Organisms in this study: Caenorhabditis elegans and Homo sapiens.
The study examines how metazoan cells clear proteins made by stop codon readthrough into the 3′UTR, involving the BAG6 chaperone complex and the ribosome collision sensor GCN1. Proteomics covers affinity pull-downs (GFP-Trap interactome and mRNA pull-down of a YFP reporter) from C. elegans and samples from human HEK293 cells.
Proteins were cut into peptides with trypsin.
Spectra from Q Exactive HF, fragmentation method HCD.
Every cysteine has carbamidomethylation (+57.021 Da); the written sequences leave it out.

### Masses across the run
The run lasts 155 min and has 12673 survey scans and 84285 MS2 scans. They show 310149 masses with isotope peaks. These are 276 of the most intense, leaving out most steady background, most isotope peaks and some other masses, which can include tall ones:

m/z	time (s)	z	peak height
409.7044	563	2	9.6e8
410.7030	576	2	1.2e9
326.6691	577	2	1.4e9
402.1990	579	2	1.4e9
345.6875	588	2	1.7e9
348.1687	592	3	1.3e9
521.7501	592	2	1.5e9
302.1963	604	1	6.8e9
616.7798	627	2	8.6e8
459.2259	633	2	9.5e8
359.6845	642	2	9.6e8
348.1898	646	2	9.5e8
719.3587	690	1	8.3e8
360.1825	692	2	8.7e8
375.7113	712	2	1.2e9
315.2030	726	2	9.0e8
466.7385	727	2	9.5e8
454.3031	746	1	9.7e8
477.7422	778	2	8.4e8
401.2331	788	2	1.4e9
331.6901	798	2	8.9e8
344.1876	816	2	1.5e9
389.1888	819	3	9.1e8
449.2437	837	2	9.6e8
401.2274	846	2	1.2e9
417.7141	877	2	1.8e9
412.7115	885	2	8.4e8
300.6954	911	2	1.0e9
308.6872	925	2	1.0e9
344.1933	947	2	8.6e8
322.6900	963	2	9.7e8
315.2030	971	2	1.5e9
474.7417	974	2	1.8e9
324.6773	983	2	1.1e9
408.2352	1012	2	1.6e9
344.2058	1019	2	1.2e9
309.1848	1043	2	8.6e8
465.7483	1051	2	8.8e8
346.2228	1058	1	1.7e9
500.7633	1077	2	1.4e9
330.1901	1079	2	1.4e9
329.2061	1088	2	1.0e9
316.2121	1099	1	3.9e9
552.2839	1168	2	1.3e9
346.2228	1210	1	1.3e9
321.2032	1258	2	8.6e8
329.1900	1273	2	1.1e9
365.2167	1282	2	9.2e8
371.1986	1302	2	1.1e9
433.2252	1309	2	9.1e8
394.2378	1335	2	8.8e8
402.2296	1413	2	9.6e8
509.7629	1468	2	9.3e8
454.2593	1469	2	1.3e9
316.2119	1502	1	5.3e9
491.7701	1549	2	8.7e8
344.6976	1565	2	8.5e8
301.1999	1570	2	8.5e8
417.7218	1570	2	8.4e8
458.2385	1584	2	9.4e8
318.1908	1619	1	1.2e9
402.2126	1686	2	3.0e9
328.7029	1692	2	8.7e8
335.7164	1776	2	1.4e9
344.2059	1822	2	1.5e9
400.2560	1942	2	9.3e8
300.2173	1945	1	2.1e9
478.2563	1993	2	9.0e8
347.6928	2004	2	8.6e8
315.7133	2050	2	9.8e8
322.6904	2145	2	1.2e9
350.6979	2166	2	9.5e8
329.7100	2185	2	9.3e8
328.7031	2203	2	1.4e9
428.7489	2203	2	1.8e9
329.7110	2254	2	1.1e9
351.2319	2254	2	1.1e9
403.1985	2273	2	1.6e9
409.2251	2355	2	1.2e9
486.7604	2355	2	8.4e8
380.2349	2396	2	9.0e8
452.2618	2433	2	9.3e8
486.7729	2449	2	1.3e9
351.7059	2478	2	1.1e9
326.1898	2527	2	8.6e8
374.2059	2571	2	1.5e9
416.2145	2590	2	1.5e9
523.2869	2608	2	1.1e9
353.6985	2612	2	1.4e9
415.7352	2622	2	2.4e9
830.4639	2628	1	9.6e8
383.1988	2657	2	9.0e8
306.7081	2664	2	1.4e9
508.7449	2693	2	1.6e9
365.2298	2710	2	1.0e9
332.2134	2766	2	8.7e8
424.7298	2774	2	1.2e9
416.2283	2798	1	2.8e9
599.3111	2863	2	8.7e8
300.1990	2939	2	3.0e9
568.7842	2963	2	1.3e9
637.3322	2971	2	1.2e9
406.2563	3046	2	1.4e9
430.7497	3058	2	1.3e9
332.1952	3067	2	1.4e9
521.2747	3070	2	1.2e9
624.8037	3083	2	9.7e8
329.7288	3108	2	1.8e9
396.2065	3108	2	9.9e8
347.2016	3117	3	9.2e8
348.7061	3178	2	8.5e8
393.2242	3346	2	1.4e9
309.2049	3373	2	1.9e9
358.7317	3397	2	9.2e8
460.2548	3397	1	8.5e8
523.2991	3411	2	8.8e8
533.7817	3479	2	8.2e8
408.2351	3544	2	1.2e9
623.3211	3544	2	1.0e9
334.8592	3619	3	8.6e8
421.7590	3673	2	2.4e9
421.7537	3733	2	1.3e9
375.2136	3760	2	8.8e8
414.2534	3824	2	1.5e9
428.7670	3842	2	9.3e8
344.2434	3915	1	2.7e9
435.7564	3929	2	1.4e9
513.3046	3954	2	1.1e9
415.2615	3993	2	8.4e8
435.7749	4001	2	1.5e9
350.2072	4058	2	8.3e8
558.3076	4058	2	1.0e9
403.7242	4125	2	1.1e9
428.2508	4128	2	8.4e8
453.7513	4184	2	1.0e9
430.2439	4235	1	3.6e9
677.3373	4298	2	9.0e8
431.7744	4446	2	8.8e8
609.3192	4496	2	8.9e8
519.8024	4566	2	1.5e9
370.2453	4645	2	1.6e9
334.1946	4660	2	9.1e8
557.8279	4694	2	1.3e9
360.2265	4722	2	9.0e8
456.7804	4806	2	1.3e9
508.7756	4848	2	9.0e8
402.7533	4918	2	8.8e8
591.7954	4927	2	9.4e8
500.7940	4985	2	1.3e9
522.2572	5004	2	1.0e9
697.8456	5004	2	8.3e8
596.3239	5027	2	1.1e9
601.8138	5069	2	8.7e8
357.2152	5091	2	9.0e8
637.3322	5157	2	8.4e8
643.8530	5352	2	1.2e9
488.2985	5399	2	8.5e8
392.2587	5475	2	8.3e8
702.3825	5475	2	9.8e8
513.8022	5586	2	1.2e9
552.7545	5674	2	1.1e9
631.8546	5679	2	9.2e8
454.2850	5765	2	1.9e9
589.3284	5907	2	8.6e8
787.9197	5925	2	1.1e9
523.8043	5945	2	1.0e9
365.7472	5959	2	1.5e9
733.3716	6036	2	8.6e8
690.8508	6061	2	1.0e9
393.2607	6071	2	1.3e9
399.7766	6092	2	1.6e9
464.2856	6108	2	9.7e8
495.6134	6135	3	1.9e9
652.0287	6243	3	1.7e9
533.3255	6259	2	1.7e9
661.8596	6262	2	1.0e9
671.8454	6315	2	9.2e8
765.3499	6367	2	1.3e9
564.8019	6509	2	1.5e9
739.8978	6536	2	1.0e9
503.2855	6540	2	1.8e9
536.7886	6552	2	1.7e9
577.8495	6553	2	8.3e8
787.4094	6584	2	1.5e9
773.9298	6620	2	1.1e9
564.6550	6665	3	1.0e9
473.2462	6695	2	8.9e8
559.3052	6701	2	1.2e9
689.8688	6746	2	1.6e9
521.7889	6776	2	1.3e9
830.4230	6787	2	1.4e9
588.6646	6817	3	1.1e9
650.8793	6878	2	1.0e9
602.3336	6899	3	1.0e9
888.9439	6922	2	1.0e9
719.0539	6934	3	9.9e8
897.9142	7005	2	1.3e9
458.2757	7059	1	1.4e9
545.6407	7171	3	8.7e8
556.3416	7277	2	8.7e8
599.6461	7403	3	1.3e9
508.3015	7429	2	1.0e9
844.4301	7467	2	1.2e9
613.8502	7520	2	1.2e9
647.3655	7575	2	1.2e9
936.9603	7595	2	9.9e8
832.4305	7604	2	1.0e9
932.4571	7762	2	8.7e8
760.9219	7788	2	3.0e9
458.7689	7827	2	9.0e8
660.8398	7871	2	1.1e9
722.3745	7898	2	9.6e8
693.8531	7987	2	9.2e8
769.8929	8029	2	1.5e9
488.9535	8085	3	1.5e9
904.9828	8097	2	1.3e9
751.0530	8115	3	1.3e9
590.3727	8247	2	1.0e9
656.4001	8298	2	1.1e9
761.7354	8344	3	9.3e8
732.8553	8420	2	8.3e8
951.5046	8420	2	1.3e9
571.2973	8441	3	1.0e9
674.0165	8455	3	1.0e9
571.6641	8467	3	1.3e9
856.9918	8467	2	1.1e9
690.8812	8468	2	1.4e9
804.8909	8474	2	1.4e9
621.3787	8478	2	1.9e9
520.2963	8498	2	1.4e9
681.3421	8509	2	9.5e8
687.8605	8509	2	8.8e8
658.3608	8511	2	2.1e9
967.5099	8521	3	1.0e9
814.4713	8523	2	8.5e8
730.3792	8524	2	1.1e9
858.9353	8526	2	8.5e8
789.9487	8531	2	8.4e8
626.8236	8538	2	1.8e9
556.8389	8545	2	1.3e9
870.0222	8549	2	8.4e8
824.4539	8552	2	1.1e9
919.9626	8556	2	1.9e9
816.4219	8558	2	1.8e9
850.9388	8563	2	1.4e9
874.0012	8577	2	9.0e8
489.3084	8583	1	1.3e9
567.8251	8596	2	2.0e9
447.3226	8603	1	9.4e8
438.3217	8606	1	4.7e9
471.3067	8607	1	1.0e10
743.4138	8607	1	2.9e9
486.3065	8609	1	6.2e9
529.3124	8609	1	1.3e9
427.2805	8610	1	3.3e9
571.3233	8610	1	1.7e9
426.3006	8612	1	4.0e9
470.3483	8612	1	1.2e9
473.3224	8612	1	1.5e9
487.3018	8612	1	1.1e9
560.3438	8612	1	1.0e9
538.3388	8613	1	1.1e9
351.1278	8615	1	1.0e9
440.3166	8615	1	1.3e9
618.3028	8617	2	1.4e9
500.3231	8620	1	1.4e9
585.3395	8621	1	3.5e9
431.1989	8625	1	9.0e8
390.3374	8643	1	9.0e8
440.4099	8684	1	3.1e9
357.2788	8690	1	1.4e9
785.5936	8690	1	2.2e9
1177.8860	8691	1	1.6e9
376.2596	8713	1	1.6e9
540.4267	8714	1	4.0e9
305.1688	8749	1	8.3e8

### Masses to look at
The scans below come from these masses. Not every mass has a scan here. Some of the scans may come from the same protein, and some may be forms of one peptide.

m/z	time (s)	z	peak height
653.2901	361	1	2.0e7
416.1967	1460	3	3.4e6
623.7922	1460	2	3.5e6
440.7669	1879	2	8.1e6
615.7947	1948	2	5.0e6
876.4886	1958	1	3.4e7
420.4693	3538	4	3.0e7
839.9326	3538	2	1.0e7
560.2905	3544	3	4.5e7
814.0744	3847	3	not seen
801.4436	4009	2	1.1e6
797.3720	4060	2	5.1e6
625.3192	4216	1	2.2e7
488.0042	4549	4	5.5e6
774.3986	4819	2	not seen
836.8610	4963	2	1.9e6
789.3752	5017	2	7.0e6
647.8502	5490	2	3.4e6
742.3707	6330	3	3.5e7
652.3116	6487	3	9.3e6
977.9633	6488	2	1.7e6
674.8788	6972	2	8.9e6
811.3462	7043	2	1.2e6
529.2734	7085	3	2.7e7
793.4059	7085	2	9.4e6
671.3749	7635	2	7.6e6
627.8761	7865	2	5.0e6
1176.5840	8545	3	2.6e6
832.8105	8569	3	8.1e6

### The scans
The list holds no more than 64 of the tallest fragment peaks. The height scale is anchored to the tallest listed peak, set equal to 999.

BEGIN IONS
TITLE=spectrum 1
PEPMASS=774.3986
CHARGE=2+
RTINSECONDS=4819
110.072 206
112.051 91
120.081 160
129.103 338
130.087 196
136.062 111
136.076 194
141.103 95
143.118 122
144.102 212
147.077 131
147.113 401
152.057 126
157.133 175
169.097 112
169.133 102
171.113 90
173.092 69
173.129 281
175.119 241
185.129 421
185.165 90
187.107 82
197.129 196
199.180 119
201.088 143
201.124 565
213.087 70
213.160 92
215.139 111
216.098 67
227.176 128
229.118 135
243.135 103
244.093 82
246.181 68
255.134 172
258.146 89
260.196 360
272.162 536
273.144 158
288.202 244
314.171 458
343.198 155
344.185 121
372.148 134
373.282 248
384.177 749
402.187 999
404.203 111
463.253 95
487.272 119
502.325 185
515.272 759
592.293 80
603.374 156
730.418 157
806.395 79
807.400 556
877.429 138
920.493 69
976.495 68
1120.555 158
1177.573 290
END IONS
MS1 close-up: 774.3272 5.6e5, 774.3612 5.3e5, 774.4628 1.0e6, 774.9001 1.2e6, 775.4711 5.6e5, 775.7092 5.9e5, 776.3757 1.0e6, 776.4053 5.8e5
Best hit: SLAVGGSVADVESQTK [99%]
Assigned peaks: 147.11 [y1] | 463.25 [y4] | 592.29 [y5] | 806.40 [y7] | 877.43 [y8] | 976.50 [y9] | 1120.56 [y11] | 1177.57 [y12] | 201.12 [b2] | 272.16 [b3] | 129.10 [y1-H2O] | 130.09 [y1-NH3] | 173.13 [a2] | 258.15 [int. SVA]

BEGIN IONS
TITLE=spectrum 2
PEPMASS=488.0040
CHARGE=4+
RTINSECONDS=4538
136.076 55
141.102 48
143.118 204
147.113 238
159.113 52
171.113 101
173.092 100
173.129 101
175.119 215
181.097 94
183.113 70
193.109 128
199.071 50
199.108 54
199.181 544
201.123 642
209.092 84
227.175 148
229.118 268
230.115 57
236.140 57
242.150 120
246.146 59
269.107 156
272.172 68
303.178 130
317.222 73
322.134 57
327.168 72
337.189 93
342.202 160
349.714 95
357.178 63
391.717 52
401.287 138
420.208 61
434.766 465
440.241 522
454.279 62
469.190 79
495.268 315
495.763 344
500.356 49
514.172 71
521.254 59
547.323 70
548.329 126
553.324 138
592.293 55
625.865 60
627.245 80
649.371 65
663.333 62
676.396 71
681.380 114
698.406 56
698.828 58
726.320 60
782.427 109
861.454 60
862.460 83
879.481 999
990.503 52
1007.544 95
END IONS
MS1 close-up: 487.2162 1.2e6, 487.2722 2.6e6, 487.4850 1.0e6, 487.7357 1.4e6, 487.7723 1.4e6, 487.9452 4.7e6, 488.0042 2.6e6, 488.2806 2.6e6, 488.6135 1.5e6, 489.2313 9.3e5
Best hit: HMAEETVDRVVEVHGLK [90%]
Assigned peaks: 147.11 [y1] | 317.22 [y3] | 159.11 [y3^2] | 454.28 [y4] | 625.87 [y11^2] | 676.40 [y12^2] | 269.11 [b2] | 469.19 [b4] | 698.83 [b12^2] | 322.13 [b3-H2O]
Looks chimeric with: ILDIQPTQIHQR, 3+, precursor 487.94. Ions: 175.12 [y1] | 227.18 [b2] | 303.18 [y2] | 342.20 [b3] | 553.32 [y4] | 681.38 [y5] | 782.43 [y6] | 879.48 [y7] | 1007.54 [y8]

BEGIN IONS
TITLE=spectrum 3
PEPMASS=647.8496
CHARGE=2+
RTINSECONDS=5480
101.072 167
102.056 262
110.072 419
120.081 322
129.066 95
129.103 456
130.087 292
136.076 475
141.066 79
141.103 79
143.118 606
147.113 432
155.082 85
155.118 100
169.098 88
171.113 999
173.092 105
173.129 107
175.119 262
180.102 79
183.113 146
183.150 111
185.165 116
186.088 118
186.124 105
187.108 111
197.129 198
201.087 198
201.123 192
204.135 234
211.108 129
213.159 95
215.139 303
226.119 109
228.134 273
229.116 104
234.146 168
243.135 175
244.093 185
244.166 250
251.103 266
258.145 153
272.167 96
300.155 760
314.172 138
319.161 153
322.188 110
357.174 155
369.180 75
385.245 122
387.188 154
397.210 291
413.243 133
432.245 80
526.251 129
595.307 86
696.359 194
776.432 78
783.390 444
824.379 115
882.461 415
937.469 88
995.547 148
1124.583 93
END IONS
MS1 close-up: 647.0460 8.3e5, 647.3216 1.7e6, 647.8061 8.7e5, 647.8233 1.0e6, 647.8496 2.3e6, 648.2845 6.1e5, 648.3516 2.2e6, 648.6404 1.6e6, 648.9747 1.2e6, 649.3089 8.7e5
Best hit: VAEIVSGLEYSK [99%]
Assigned peaks: 147.11 [y1] | 234.15 [y2] | 397.21 [y3] | 526.25 [y4] | 696.36 [y6] | 783.39 [y7] | 882.46 [y8] | 995.55 [y9] | 1124.58 [y10] | 171.11 [b2] | 300.16 [b3] | 413.24 [b4] | 129.10 [y1-H2O] | 130.09 [y1-NH3] | 143.12 [a2] | 385.25 [a4] | 169.10 [int. VS-H2O] | 173.09 [int. AE-CO] | 185.17 [int. IV-CO] | 187.11 [int. VS] | 201.09 [int. AE] | 213.16 [int. IV] | 215.14 [int. EI-CO] | 243.14 [int. EI] | 251.10 [int. YS] | 258.15 [int. SGL] | 314.17 [int. AEI] | 387.19 [int. SGLE] | 102.06 [immonium E] | 136.08 [immonium Y]
Looks chimeric with: INELNDYLDGK, 2+, precursor 647.32. Ions: 204.14 [y2] | 228.13 [b2] | 319.16 [y3] | 432.25 [y4] | 595.31 [y5] | 824.38 [y7] | 937.47 [y8]

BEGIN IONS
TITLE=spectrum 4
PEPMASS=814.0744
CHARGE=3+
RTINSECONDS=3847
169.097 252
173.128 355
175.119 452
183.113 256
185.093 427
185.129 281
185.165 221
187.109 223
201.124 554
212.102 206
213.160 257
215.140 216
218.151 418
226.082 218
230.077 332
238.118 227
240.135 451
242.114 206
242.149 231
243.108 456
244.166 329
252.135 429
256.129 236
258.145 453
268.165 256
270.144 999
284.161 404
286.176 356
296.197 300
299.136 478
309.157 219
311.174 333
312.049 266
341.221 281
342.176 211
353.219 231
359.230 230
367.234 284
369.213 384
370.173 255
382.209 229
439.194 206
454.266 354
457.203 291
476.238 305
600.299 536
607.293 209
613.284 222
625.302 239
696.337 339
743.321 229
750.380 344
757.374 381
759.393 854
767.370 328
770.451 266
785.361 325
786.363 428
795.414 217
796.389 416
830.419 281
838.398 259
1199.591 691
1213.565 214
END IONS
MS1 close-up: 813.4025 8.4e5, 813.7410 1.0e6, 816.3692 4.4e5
Best hit: none found

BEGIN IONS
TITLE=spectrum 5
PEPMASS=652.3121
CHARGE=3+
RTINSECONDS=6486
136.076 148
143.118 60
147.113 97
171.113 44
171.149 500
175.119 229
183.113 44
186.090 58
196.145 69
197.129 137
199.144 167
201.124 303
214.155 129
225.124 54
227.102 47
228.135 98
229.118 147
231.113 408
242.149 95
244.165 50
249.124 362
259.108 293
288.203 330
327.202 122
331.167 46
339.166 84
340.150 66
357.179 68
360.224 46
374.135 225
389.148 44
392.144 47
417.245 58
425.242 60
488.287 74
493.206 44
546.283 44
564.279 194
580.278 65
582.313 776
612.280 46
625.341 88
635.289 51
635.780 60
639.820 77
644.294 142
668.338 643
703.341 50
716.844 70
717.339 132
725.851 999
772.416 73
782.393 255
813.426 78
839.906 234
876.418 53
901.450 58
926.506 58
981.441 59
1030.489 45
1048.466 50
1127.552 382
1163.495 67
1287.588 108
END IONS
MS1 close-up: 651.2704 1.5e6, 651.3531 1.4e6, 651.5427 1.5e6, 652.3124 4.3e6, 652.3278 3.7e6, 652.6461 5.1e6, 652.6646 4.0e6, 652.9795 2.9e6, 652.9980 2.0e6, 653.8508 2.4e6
Best hit: EFDLN[Deamidated]GDGYIQREELR [99%]
Assigned peaks: 175.12 [y1] | 288.20 [y2] | 417.25 [y3] | 582.31 [y9^2] | 639.82 [y10^2] | 668.34 [y11^2] | 725.85 [y12^2] | 782.39 [y13^2] | 839.91 [y14^2] | 392.14 [b3] | 813.43 [y6-NH3] | 926.51 [y7-NH3] | 716.84 [y12-H2O^2] | 717.34 [y12-NH3^2] | 259.11 [b2-H2O] | 374.14 [b3-H2O] | 249.12 [a2] | 201.12 [int. DL-CO] | 214.16 [int. IQ-CO] | 229.12 [int. DL] | 242.15 [int. IQ] | 136.08 [immonium Y]

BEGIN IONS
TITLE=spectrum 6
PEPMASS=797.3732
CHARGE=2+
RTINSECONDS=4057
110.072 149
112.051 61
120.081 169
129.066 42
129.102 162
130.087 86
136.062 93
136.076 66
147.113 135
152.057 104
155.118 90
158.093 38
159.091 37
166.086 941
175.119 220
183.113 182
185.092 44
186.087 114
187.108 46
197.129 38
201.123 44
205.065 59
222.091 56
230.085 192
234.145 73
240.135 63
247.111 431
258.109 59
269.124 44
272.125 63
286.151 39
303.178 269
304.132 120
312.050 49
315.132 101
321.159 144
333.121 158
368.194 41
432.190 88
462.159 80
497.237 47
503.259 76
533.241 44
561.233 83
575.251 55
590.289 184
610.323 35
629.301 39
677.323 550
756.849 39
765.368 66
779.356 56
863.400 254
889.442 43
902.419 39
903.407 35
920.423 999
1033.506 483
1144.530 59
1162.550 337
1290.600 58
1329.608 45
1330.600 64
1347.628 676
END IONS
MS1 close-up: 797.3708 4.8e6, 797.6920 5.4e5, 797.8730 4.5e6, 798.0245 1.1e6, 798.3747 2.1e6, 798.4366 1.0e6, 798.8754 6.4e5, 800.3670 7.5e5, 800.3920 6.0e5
Best hit: VM[Oxidation]GQELGWSSAEQR [99%]
Assigned peaks: 175.12 [y1] | 303.18 [y2] | 503.26 [y4] | 590.29 [y5] | 677.32 [y6] | 863.40 [y7] | 920.42 [y8] | 1033.51 [y9] | 1162.55 [y10] | 1290.60 [y11] | 1347.63 [y12] | 247.11 [b2] | 304.13 [b3] | 432.19 [b4] | 561.23 [b5] | 158.09 [y1-NH3] | 286.15 [y2-NH3] | 902.42 [y8-H2O] | 1329.61 [y12-H2O] | 1330.60 [y12-NH3] | 183.11 [b2-CH4SO] | 240.14 [b3-CH4SO] | 368.19 [b4-CH4SO] | 497.24 [b5-CH4SO] | 610.32 [b6-CH4SO] | 533.24 [a5] | 765.37 [prec-CH4SO^2] | 186.09 [int. GQ] | 205.07 [int. M[Oxidation]G] | 258.11 [int. QE] | 315.13 [int. GQE] | 333.12 [int. M[Oxidation]GQ] | 159.09 [immonium W]

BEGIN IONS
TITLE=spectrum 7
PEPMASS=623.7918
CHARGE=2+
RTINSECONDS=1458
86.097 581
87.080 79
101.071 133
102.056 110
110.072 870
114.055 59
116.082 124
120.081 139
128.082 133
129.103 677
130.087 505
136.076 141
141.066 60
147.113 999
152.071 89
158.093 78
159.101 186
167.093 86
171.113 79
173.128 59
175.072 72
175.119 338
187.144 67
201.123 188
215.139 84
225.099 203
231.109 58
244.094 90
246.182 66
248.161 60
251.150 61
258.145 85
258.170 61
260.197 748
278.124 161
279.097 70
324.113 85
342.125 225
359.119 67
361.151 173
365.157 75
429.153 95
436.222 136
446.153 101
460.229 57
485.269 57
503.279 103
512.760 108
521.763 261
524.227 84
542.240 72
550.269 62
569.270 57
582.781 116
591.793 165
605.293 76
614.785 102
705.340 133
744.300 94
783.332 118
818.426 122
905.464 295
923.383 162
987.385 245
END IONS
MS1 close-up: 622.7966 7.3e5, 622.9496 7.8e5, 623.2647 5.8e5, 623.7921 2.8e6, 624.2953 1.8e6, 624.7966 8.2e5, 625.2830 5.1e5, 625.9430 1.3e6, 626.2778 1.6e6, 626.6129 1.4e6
Best hit: M[Oxidation]GHSLSDQDIK [99%]
Assigned peaks: 147.11 [y1] | 260.20 [y2] | 503.28 [y4] | 705.34 [y6] | 818.43 [y7] | 905.46 [y8] | 521.76 [y9^2] | 550.27 [y10^2] | 342.13 [b3] | 429.15 [b4] | 542.24 [b5] | 744.30 [b7] | 987.39 [b9] | 129.10 [y1-H2O] | 130.09 [y1-NH3] | 485.27 [y4-H2O] | 512.76 [y9-H2O^2] | 141.07 [b2-CH4SO] | 278.12 [b3-CH4SO] | 324.11 [b3-H2O] | 365.16 [b4-CH4SO] | 524.23 [b5-H2O] | 923.38 [b9-CH4SO] | 591.79 [prec-CH4SO^2] | 614.79 [prec-H2O^2] | 173.13 [int. SL-CO] | 201.12 [int. SL] | 225.10 [int. HS] | 244.09 [int. DQ] | 359.12 [int. DQD] | 446.15 [int. SDQD] | 86.10 [immonium L/I] | 101.07 [immonium Q] | 110.07 [immonium H]

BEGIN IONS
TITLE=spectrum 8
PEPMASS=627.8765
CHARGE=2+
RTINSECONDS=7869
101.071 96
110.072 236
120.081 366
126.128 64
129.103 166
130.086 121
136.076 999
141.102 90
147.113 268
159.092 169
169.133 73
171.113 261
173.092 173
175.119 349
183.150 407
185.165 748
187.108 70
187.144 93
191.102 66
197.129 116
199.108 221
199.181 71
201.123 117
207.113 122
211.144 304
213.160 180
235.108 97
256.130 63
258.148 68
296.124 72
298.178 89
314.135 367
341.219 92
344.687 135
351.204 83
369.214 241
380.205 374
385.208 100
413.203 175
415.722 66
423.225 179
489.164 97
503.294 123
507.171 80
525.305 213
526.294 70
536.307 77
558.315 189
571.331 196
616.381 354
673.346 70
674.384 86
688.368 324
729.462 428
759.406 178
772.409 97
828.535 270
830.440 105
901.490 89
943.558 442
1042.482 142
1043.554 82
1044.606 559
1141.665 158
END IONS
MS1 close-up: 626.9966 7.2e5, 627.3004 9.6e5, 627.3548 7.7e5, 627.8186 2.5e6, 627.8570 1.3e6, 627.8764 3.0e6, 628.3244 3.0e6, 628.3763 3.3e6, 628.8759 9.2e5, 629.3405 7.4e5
Best hit: IPTDVILNTIR [99%]
Assigned peaks: 175.12 [y1] | 503.29 [y4] | 616.38 [y5] | 729.46 [y6] | 828.54 [y7] | 943.56 [y8] | 1044.61 [y9] | 1141.67 [y10] | 571.33 [y10^2] | 211.14 [b2] | 183.15 [a2] | 296.12 [int. PTD-H2O] | 314.14 [int. PTD] | 341.22 [int. ILN] | 413.20 [int. PTDV]

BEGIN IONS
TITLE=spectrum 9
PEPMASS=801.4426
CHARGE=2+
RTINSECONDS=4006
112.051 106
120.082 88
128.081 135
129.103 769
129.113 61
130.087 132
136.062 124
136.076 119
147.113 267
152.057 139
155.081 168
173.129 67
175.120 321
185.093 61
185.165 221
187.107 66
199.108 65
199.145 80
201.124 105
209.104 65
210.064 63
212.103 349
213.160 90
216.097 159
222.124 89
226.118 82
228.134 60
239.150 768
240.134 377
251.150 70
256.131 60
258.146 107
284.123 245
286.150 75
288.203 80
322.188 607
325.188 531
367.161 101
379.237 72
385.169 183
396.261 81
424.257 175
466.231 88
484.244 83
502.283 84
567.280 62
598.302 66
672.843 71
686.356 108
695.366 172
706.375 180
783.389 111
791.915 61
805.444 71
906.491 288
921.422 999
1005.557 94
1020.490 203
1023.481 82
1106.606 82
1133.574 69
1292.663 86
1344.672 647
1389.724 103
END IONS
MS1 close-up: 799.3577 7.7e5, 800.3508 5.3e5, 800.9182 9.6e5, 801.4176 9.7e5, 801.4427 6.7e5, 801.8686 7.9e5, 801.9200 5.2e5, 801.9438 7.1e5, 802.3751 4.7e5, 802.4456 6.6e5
Best hit: IVPGETVTVTQTTQK [99%]
Assigned peaks: 147.11 [y1] | 706.38 [y6] | 805.44 [y7] | 906.49 [y8] | 1005.56 [y9] | 1106.61 [y10] | 1292.66 [y12] | 1389.72 [y13] | 695.37 [y13^2] | 213.16 [b2] | 129.10 [y1-H2O] | 130.09 [y1-NH3] | 258.15 [y2-NH3] | 686.36 [y13-H2O^2] | 185.17 [a2]

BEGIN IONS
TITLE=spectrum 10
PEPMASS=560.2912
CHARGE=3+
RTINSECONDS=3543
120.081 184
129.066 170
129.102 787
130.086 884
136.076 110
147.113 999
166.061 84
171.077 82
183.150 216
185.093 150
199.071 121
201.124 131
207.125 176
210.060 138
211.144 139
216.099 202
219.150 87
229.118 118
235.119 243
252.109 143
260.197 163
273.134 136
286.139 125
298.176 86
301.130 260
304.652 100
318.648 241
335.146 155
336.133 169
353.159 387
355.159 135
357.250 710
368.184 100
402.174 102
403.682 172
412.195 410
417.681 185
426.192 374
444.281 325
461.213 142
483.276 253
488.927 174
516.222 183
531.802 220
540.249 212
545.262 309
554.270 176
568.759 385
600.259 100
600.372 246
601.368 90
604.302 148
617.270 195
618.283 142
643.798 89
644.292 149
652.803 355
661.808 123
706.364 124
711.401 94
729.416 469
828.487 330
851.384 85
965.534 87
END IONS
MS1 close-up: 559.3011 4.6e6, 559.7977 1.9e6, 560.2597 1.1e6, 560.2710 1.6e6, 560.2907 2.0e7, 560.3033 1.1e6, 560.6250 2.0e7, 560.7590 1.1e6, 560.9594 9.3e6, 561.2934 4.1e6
Best hit: TNHYTPHVEGVSPLK [99%]
Assigned peaks: 147.11 [y1] | 260.20 [y2] | 357.25 [y3] | 444.28 [y4] | 600.37 [y6] | 729.42 [y7] | 828.49 [y8] | 965.53 [y9] | 483.28 [y9^2] | 531.80 [y10^2] | 216.10 [b2] | 353.16 [b3] | 516.22 [b4] | 617.27 [b5] | 851.38 [b7] | 426.19 [b7^2] | 540.25 [b9^2] | 568.76 [b10^2] | 661.81 [b12^2] | 129.10 [y1-H2O] | 130.09 [y1-NH3] | 711.40 [y7-H2O] | 199.07 [b2-NH3] | 335.15 [b3-H2O] | 336.13 [b3-NH3] | 417.68 [b7-NH3^2] | 652.80 [b12-H2O^2] | 183.15 [int. PL-CO] | 185.09 [int. SP] | 201.12 [int. VE-CO] | 207.13 [int. PH-CO] | 211.14 [int. PL] | 229.12 [int. VE] | 235.12 [int. PH] | 252.11 [int. NH] | 273.13 [int. HY-CO] | 286.14 [int. VEG] | 298.18 [int. SPL] | 301.13 [int. HY] | 136.08 [immonium Y]

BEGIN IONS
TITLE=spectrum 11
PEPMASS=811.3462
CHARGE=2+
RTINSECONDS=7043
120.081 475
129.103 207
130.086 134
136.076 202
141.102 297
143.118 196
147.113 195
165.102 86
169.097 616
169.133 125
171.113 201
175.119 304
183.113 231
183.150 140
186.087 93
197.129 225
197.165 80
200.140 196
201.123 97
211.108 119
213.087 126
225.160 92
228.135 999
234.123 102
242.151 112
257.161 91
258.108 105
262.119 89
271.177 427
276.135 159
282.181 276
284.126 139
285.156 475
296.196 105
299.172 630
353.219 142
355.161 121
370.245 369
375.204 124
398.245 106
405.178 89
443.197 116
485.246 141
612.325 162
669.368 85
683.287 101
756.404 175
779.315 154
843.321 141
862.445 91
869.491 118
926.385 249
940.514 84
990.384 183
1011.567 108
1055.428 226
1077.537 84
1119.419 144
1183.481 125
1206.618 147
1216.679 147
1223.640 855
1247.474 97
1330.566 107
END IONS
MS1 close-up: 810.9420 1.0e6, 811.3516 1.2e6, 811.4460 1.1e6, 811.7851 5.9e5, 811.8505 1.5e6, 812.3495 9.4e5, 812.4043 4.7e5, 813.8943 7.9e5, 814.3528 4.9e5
Best hit: INFQEFCEM[Oxidation]MTR [50%] / INFQEFCEMM[Oxidation]TR [50%]
Assigned peaks, assuming the first: 175.12 [y1] | 683.29 [y5] | 843.32 [y6] | 990.38 [y7] | 1119.42 [y8] | 228.14 [b2] | 375.20 [b3] | 779.32 [y6-CH4SO] | 926.39 [y7-CH4SO] | 1055.43 [y8-CH4SO] | 1183.48 [y9-CH4SO] | 1330.57 [y10-CH4SO] | 211.11 [b2-NH3] | 485.25 [b4-H2O] | 200.14 [a2] | 405.18 [int. FQE] | 120.08 [immonium F]

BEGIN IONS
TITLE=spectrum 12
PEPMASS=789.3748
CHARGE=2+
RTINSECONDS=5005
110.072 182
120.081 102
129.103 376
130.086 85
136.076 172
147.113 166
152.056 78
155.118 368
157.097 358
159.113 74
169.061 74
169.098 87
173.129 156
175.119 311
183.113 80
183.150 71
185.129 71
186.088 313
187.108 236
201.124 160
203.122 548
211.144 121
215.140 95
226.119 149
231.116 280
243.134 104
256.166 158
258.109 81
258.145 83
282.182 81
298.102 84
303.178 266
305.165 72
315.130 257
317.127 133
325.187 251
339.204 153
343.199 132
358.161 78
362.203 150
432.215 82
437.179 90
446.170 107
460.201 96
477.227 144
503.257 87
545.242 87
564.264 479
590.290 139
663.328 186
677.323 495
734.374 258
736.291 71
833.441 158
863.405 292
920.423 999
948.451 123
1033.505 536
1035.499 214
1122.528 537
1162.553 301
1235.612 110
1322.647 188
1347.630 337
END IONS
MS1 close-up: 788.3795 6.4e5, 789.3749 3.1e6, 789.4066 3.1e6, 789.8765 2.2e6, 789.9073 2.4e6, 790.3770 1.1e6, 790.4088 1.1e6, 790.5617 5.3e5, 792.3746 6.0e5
Against scan 6, the neutral mass is about 16.00 Da lighter. The peaks in common include scan 6's y4, y5, y6, y7, y8, y9, y10 and y12. Shifted by that mass: scan 6's b2 to 231.12, b5 to 545.24.
Best hit: VMGQELGWSSAEQR [99%]
Assigned peaks: 175.12 [y1] | 303.18 [y2] | 432.22 [y3] | 503.26 [y4] | 590.29 [y5] | 677.32 [y6] | 863.41 [y7] | 920.42 [y8] | 1033.51 [y9] | 1162.55 [y10] | 1347.63 [y12] | 231.12 [b2] | 545.24 [b5] | 203.12 [a2] | 315.13 [int. GQE] | 317.13 [int. MGQ] | 446.17 [int. MGQE]

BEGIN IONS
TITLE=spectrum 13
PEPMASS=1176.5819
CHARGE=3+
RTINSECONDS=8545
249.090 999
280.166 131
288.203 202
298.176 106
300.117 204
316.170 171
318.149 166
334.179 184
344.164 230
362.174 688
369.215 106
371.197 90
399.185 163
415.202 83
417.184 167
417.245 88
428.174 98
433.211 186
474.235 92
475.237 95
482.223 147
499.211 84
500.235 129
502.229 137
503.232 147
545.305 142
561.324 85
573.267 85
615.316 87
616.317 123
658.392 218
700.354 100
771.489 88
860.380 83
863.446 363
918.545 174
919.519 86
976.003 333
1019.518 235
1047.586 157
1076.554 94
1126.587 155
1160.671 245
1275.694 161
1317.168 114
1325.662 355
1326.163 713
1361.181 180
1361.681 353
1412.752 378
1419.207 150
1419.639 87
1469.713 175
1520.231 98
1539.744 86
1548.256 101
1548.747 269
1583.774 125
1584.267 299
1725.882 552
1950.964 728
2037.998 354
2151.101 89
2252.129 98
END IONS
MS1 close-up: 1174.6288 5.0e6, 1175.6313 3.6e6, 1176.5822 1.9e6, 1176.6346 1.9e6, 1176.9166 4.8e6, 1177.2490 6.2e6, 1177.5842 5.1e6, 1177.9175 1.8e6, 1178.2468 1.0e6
Best hit: M[Oxidation]TIAGTTDAPSDVTLSPQPTDHDIEFILQEIR [99%]
Assigned peaks: 288.20 [y2] | 417.25 [y3] | 545.31 [y4] | 658.39 [y5] | 918.55 [y7] | 1047.59 [y8] | 1160.67 [y9] | 1275.69 [y10] | 1412.75 [y11] | 1725.88 [y14] | 863.45 [y14^2] | 1950.96 [y16] | 976.00 [y16^2] | 2038.00 [y17] | 1019.52 [y17^2] | 2151.10 [y18] | 2252.13 [y19] | 1126.59 [y19^2] | 1325.66 [y23^2] | 1361.18 [y24^2] | 1548.26 [y28^2] | 1583.77 [y29^2] | 249.09 [b2] | 362.17 [b3] | 433.21 [b4] | 1317.17 [y23-NH3^2] | 1539.74 [y28-NH3^2] | 298.18 [b3-CH4SO] | 344.16 [b3-H2O] | 369.22 [b4-CH4SO] | 415.20 [b4-H2O] | 573.27 [b6-H2O] | 860.38 [b9-H2O] | 334.18 [a3] | 300.12 [int. PSD] | 399.19 [int. PSDV] | 500.24 [int. PSDVT] | 1326.16 [y23^2 13C] | 1361.68 [y24^2 13C] | 1548.75 [y28^2 13C] | 1584.27 [y29^2 13C]

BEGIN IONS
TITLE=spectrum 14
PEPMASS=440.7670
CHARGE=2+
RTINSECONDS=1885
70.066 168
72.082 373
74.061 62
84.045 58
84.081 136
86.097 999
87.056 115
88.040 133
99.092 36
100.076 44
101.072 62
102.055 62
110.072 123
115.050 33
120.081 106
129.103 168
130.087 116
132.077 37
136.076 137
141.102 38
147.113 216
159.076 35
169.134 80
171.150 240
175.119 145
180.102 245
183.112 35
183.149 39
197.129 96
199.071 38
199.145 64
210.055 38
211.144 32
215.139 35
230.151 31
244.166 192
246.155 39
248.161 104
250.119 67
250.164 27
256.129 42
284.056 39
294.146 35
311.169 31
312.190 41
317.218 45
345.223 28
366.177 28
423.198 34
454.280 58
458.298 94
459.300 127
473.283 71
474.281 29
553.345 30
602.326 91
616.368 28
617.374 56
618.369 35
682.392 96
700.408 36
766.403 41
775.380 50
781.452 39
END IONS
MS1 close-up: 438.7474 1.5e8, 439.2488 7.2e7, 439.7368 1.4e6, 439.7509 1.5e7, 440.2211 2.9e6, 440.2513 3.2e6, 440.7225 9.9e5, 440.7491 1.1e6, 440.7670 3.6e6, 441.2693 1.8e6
Against scan 2, the neutral mass is about 1068.47 Da lighter. Recurring here: scan 2's y1, y3 and y4.
Best hit: VVEVHGLK [99%]
Assigned peaks: 147.11 [y1] | 317.22 [y3] | 454.28 [y4] | 553.35 [y5] | 682.39 [y6] | 781.45 [y7] | 199.15 [b2] | 311.17 [b6^2] | 129.10 [y1-H2O] | 130.09 [y1-NH3] | 171.15 [a2] | 366.18 [int. EVH] | 423.20 [int. EVHG] | 72.08 [immonium V] | 84.05 [immonium E-H2O] | 84.08 [immonium K-NH3] | 86.10 [immonium L/I] | 102.06 [immonium E] | 110.07 [immonium H]

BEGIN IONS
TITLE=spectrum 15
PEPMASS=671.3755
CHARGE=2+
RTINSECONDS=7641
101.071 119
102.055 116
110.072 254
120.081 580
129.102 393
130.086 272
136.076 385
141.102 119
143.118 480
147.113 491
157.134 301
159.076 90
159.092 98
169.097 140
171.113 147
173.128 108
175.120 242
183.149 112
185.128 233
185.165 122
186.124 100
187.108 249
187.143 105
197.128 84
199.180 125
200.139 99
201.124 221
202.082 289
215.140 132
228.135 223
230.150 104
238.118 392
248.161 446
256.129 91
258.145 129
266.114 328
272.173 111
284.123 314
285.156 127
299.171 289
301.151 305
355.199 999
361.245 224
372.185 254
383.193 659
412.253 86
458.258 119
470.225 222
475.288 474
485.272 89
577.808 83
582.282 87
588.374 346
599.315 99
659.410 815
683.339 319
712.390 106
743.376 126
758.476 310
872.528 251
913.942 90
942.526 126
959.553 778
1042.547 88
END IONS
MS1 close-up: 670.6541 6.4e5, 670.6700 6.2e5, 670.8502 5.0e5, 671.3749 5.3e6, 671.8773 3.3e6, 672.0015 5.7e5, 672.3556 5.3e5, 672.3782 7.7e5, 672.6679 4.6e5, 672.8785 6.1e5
Best hit: [Gln->pyro-Glu]-QTAVSNVALNLTK [99%]
Assigned peaks: 147.11 [y1] | 248.16 [y2] | 361.25 [y3] | 475.29 [y4] | 588.37 [y5] | 659.41 [y6] | 758.48 [y7] | 872.53 [y8] | 959.55 [y9] | 284.12 [b3] | 383.19 [b4] | 470.23 [b5] | 683.34 [b7] | 129.10 [y1-H2O] | 130.09 [y1-NH3] | 230.15 [y2-H2O] | 458.26 [y4-NH3] | 942.53 [y9-NH3] | 266.11 [b3-H2O] | 256.13 [a3] | 355.20 [a4] | 143.12 [int. AV-CO] | 157.13 [int. AL-CO] | 169.10 [int. VS-H2O] | 171.11 [int. AV] | 185.13 [int. AL] | 187.11 [int. VS] | 187.14 [int. LT-CO] | 197.13 [int. LT-H2O] | 200.14 [int. LN-CO] | 202.08 [int. SN] | 215.14 [int. LT] | 228.14 [int. LN] | 258.15 [int. AVS] | 285.16 [int. NVA] | 299.17 [int. ALN] | 301.15 [int. VSN] | 412.25 [int. ALNL] | 101.07 [immonium Q]

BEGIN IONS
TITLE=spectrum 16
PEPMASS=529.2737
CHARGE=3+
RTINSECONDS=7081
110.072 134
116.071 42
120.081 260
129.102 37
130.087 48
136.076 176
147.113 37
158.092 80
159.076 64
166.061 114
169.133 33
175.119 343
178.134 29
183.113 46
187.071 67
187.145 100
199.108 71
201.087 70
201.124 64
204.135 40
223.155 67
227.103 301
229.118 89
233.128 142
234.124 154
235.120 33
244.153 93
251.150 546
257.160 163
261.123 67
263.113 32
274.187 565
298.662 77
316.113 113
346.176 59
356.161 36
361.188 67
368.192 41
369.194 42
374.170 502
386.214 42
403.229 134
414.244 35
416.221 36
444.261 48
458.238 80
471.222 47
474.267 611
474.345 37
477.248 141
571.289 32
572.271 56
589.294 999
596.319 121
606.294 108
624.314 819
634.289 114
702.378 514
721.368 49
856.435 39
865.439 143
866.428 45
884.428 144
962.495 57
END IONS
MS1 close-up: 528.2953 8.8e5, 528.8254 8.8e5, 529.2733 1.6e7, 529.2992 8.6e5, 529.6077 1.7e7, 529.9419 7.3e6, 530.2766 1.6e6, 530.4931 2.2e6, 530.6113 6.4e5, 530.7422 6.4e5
Best hit: LHPEFPYLDAEVR [99%]
Assigned peaks: 175.12 [y1] | 274.19 [y2] | 403.23 [y3] | 474.27 [y4] | 589.29 [y5] | 702.38 [y6] | 865.44 [y7] | 962.50 [y8] | 251.15 [b2] | 477.25 [b4] | 624.31 [b5] | 721.37 [b6] | 361.19 [b6^2] | 884.43 [b7] | 158.09 [y1-NH3] | 257.16 [y2-NH3] | 571.29 [y5-H2O] | 572.27 [y5-NH3] | 866.43 [b7-H2O] | 223.16 [a2] | 596.32 [a5] | 856.44 [a7] | 159.08 [int. DA-CO] | 187.07 [int. DA] | 199.11 [int. PE-CO] | 201.09 [int. AE] | 201.12 [int. LD-CO] | 227.10 [int. PE] | 229.12 [int. LD] | 233.13 [int. PY-CO] | 235.12 [int. HP] | 261.12 [int. PY] | 316.11 [int. DAE] | 356.16 [int. PEF-H2O] | 374.17 [int. PEF] | 471.22 [int. PEFP] | 634.29 [int. PEFPY] | 110.07 [immonium H] | 120.08 [immonium F] | 136.08 [immonium Y]

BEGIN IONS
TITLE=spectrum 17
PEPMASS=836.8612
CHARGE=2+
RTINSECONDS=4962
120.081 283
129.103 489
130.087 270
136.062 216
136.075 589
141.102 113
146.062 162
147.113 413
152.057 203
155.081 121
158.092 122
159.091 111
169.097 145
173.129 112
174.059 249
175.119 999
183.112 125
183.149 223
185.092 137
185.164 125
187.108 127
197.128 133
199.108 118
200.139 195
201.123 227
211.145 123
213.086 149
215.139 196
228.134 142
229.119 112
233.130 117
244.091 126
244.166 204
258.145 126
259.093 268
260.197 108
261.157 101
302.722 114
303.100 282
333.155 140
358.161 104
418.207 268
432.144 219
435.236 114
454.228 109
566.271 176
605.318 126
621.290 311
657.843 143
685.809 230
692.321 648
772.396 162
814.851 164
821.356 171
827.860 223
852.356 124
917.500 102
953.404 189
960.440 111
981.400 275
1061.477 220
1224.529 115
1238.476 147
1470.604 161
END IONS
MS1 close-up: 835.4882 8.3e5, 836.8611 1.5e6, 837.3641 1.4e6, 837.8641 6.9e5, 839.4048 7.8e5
Best hit: [Acetyl]-MEEYTREPCPYR [99%]
Assigned peaks: 175.12 [y1] | 435.24 [y3] | 692.32 [y5] | 821.36 [y6] | 621.29 [y9^2] | 685.81 [y10^2] | 174.06 [b1] | 303.10 [b2] | 432.14 [b3] | 852.36 [b6] | 981.40 [b7] | 1238.48 [b9] | 158.09 [y1-NH3] | 418.21 [y3-NH3] | 960.44 [y7-NH3] | 1061.48 [y8-NH3] | 146.06 [a1] | 953.40 [a7] | 827.86 [prec-H2O^2] | 259.09 [int. EE] | 136.08 [immonium Y]

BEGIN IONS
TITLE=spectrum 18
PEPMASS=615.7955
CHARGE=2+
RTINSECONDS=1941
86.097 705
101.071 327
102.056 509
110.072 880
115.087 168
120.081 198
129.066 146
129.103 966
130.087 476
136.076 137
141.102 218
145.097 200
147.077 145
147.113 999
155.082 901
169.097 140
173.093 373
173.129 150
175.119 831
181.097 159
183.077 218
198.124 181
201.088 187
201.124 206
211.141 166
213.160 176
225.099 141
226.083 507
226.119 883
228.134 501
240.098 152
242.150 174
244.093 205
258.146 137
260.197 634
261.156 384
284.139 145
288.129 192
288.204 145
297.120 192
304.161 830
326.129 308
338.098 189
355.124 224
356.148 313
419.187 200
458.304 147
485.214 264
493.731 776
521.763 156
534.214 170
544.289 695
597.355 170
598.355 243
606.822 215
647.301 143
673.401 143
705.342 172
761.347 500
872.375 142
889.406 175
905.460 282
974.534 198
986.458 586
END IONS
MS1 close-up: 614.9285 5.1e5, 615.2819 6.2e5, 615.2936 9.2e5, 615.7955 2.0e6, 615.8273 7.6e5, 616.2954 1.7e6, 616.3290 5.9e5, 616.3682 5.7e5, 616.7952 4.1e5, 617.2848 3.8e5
Relative to scan 7, the neutral mass is about 15.99 Da lighter. The peaks in common include that scan's y1, y2, y6, y8 and y9^2. Moved by the same mass: scan 7's b3 to 326.13.
Best hit: MGHSLSDQDIK [99%]
Assigned peaks: 147.11 [y1] | 260.20 [y2] | 705.34 [y6] | 905.46 [y8] | 521.76 [y9^2] | 326.13 [b3] | 129.10 [y1-H2O] | 130.09 [y1-NH3] | 86.10 [immonium L/I] | 101.07 [immonium Q] | 110.07 [immonium H]

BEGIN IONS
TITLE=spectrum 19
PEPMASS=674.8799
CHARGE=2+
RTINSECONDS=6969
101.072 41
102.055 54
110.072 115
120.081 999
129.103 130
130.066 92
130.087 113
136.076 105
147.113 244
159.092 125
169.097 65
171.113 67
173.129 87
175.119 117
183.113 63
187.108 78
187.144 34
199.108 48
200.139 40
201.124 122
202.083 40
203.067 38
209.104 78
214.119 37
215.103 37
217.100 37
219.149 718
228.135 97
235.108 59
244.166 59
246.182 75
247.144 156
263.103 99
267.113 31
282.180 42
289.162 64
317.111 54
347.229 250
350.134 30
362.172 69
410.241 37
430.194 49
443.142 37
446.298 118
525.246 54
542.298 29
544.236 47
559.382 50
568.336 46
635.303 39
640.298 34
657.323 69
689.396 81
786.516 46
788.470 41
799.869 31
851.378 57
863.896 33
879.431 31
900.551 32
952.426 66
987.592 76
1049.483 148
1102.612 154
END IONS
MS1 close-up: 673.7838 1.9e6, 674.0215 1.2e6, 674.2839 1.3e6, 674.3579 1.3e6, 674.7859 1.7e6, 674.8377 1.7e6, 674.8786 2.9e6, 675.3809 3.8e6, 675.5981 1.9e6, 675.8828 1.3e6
Best hit: VFDSNLNLVTVK [99%]
Assigned peaks: 147.11 [y1] | 246.18 [y2] | 347.23 [y3] | 446.30 [y4] | 559.38 [y5] | 786.52 [y7] | 900.55 [y8] | 987.59 [y9] | 1102.61 [y10] | 247.14 [b2] | 362.17 [b3] | 129.10 [y1-H2O] | 130.09 [y1-NH3] | 219.15 [a2] | 173.13 [int. VT-CO] | 183.11 [int. VT-H2O] | 200.14 [int. NL-CO] | 201.12 [int. VT] | 202.08 [int. SN] | 203.07 [int. DS] | 228.14 [int. NL] | 235.11 [int. FD-CO] | 263.10 [int. FD] | 317.11 [int. DSN] | 350.13 [int. FDS] | 430.19 [int. DSNL] | 120.08 [immonium F]

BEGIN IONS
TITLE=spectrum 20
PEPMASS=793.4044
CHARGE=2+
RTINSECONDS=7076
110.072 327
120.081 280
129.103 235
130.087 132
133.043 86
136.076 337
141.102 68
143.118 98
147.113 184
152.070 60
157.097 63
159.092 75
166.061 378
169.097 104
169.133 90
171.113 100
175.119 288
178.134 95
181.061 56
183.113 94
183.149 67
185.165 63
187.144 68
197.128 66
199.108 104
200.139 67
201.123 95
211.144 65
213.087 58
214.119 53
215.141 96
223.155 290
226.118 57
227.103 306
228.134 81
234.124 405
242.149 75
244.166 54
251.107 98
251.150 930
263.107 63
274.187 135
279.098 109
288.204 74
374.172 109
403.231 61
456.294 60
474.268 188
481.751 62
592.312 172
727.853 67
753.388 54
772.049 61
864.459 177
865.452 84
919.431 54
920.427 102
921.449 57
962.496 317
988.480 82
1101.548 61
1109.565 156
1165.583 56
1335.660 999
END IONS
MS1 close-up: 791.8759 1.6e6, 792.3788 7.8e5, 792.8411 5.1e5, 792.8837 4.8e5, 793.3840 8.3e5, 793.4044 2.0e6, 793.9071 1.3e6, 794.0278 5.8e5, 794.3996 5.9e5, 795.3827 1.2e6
The same neutral mass as scan 16, in a different charge state and at about the same time. The peaks in common include that scan's b2, y1, y2, y3, y4 and y8.
Best hit: LHPEFPYLDAEVR [99%]
Assigned peaks: 175.12 [y1] | 274.19 [y2] | 403.23 [y3] | 474.27 [y4] | 962.50 [y8] | 481.75 [y8^2] | 1109.57 [y9] | 1335.66 [y11] | 251.15 [b2] | 727.85 [y12-H2O^2] | 223.16 [a2] | 199.11 [int. PE-CO] | 227.10 [int. PE] | 374.17 [int. PEF] | 110.07 [immonium H] | 120.08 [immonium F] | 136.08 [immonium Y]

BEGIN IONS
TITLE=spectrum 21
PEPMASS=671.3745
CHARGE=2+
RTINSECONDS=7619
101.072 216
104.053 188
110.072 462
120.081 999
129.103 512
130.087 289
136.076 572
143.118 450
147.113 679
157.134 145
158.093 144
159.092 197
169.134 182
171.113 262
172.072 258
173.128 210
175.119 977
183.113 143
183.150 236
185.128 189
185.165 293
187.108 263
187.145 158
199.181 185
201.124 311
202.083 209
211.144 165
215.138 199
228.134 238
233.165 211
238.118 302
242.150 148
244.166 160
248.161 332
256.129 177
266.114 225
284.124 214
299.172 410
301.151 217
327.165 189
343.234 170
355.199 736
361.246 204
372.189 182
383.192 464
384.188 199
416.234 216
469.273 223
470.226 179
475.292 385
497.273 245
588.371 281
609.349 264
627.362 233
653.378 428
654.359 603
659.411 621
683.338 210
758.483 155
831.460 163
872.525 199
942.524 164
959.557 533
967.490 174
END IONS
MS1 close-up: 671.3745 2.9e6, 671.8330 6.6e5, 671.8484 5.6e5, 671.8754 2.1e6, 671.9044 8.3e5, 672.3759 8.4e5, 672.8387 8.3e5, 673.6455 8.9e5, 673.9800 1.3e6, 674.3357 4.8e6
The same precursor as scan 15 and at about the same time. The peaks in common include scan 15's y2, y3, y4, y5, y6, y7, y8 and y9.
Best hit: [Gln->pyro-Glu]-QTAVSNVALNLTK [99%]
Assigned peaks: 147.11 [y1] | 248.16 [y2] | 361.25 [y3] | 475.29 [y4] | 588.37 [y5] | 659.41 [y6] | 758.48 [y7] | 872.53 [y8] | 959.56 [y9] | 284.12 [b3] | 383.19 [b4] | 470.23 [b5] | 683.34 [b7] | 129.10 [y1-H2O] | 130.09 [y1-NH3] | 343.23 [y3-H2O] | 942.52 [y9-NH3] | 266.11 [b3-H2O] | 256.13 [a3] | 355.20 [a4] | 299.17 [int. ALN] | 301.15 [int. VSN] | 372.19 [int. AVSN] | 101.07 [immonium Q]

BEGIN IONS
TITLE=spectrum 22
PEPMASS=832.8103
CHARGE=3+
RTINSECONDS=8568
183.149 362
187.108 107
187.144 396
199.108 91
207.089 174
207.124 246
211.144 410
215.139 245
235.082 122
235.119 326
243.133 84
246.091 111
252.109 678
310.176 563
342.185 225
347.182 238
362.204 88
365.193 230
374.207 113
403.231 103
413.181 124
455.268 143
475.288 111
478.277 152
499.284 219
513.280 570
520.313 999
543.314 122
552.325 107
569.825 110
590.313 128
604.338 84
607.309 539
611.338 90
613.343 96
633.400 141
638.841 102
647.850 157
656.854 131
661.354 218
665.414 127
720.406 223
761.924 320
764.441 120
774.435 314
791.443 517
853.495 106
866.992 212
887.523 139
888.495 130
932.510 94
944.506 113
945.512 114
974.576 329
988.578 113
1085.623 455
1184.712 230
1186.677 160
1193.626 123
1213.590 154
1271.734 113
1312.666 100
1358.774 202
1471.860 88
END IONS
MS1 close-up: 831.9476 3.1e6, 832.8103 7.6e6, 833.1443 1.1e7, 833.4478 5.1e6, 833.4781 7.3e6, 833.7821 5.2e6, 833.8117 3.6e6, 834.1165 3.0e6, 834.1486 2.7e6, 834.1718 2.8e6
Best hit: HNLLEIAPHLSSPLPIMLPIYK [99%]
Assigned peaks: 310.18 [y2] | 520.31 [y4] | 633.40 [y5] | 764.44 [y6] | 974.58 [y8] | 1184.71 [y10] | 1271.73 [y11] | 1358.77 [y12] | 1471.86 [y13] | 853.50 [y15^2] | 252.11 [b2] | 365.19 [b3] | 478.28 [b4] | 720.41 [b6] | 791.44 [b7] | 888.50 [b8] | 513.28 [b9^2] | 569.83 [b10^2] | 613.34 [b11^2] | 656.85 [b12^2] | 761.92 [b14^2] | 866.99 [b16^2] | 932.51 [b17^2] | 374.21 [y6-NH3^2] | 235.08 [b2-NH3] | 347.18 [b3-H2O] | 604.34 [b11-H2O^2] | 647.85 [b12-H2O^2] | 183.15 [int. PL-CO] | 207.12 [int. PH-CO] | 211.14 [int. PL] | 215.14 [int. LE-CO] | 235.12 [int. PH] | 243.13 [int. LE] | 342.19 [int. PIM] | 455.27 [int. LPIM] | 552.33 [int. PLPIM]

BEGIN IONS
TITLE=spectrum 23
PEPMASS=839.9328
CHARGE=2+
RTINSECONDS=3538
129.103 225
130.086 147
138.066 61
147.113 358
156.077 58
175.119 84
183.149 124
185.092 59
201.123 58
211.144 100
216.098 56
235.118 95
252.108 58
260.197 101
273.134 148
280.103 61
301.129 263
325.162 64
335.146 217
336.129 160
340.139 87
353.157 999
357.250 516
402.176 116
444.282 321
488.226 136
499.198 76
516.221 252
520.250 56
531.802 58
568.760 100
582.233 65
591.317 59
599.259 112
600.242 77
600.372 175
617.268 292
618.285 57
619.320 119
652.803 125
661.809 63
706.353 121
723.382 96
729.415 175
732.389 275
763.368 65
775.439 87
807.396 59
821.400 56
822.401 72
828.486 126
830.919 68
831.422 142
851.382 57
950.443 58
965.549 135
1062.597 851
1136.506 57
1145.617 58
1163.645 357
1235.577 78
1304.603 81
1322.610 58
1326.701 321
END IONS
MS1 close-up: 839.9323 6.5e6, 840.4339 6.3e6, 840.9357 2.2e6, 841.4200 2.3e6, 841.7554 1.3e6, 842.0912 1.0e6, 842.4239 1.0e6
The same neutral mass as scan 10, in a different charge state and at about the same time. The peaks in common include that scan's y2, y3, y4, y6, y7, y8, y9 and y10^2.
Best hit: TNHYTPHVEGVSPLK [99%]
Assigned peaks: 147.11 [y1] | 260.20 [y2] | 357.25 [y3] | 444.28 [y4] | 600.37 [y6] | 729.42 [y7] | 828.49 [y8] | 965.55 [y9] | 1062.60 [y10] | 531.80 [y10^2] | 1163.65 [y11] | 1326.70 [y12] | 732.39 [y13^2] | 216.10 [b2] | 353.16 [b3] | 516.22 [b4] | 617.27 [b5] | 851.38 [b7] | 950.44 [b8] | 1136.51 [b10] | 568.76 [b10^2] | 1235.58 [b11] | 1322.61 [b12] | 661.81 [b12^2] | 129.10 [y1-H2O] | 130.09 [y1-NH3] | 723.38 [y13-H2O^2] | 335.15 [b3-H2O] | 336.13 [b3-NH3] | 499.20 [b4-NH3] | 599.26 [b5-H2O] | 600.24 [b5-NH3] | 1304.60 [b12-H2O] | 652.80 [b12-H2O^2] | 325.16 [a3] | 488.23 [a4] | 830.92 [prec-H2O^2] | 831.42 [prec-NH3^2] | 183.15 [int. PL-CO] | 185.09 [int. SP] | 211.14 [int. PL] | 235.12 [int. PH] | 252.11 [int. NH] | 273.13 [int. HY-CO] | 301.13 [int. HY] | 402.18 [int. HYT] | 520.25 [int. PHVEG] | 619.32 [int. PHVEGV]

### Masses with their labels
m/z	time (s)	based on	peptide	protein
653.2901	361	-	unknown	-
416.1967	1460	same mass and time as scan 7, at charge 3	M[Oxidation]GHSLSDQDIK	cal-5
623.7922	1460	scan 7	M[Oxidation]GHSLSDQDIK	cal-5
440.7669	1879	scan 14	VVEVHGLK	gpdh-3
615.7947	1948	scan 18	MGHSLSDQDIK	cal-5
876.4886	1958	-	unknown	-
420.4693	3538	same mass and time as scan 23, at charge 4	TNHYTPHVEGVSPLK	dkc-1
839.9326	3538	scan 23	TNHYTPHVEGVSPLK	dkc-1
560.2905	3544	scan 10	TNHYTPHVEGVSPLK	dkc-1
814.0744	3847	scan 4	unknown	-
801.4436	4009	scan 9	IVPGETVTVTQTTQK	sma-1
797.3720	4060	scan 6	VM[Oxidation]GQELGWSSAEQR	gpdh-3
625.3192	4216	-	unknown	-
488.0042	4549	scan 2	HMAEETVDRVVEVHGLK	gpdh-3
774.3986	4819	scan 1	SLAVGGSVADVESQTK	sma-1
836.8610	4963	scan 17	[Acetyl]-MEEYTREPCPYR	timm-17B.1
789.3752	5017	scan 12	VMGQELGWSSAEQR	gpdh-3
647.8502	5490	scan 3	VAEIVSGLEYSK	dao-3
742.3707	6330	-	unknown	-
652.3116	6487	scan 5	EFDLN[Deamidated]GDGYIQREELR	cal-5
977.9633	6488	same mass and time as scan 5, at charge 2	EFDLN[Deamidated]GDGYIQREELR	cal-5
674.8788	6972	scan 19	VFDSNLNLVTVK	Carboxypeptidase (K8ESM2)
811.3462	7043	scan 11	INFQEFCEM[Oxidation]MTR (site uncertain)	cal-5
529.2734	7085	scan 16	LHPEFPYLDAEVR	gpdh-3
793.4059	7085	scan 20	LHPEFPYLDAEVR	gpdh-3
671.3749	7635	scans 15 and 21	[Gln->pyro-Glu]-QTAVSNVALNLTK	gpdh-3
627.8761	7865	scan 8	IPTDVILNTIR	tftc-1
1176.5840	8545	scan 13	M[Oxidation]TIAGTTDAPSDVTLSPQPTDHDIEFILQEIR	gpdh-3
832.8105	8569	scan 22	HNLLEIAPHLSSPLPIMLPIYK	gpdh-3

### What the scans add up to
- Scans 1 and 9: 2 peptides of Spectrin beta chain (sma-1, G5EFW3). These scans cover residues 980-994 and 2218-2233 of its 4166 residues.
- Scans 2, 6, 12, 13, 14, 15, 16, 20, 21 and 22: 7 peptides of Probable glycerol-3-phosphate dehydrogenase, mitochondrial (gpdh-3, P90795). These scans cover residues 150-171, 350-381, 443-459, 528-540, 578-591 and 611-623 of its 722 residues.
- Scans 5, 7, 11 and 18: 3 peptides of EF-hand domain-containing protein (cal-5, Q18136). These scans cover residues 29-44, 119-129 and 143-154 of its 156 residues.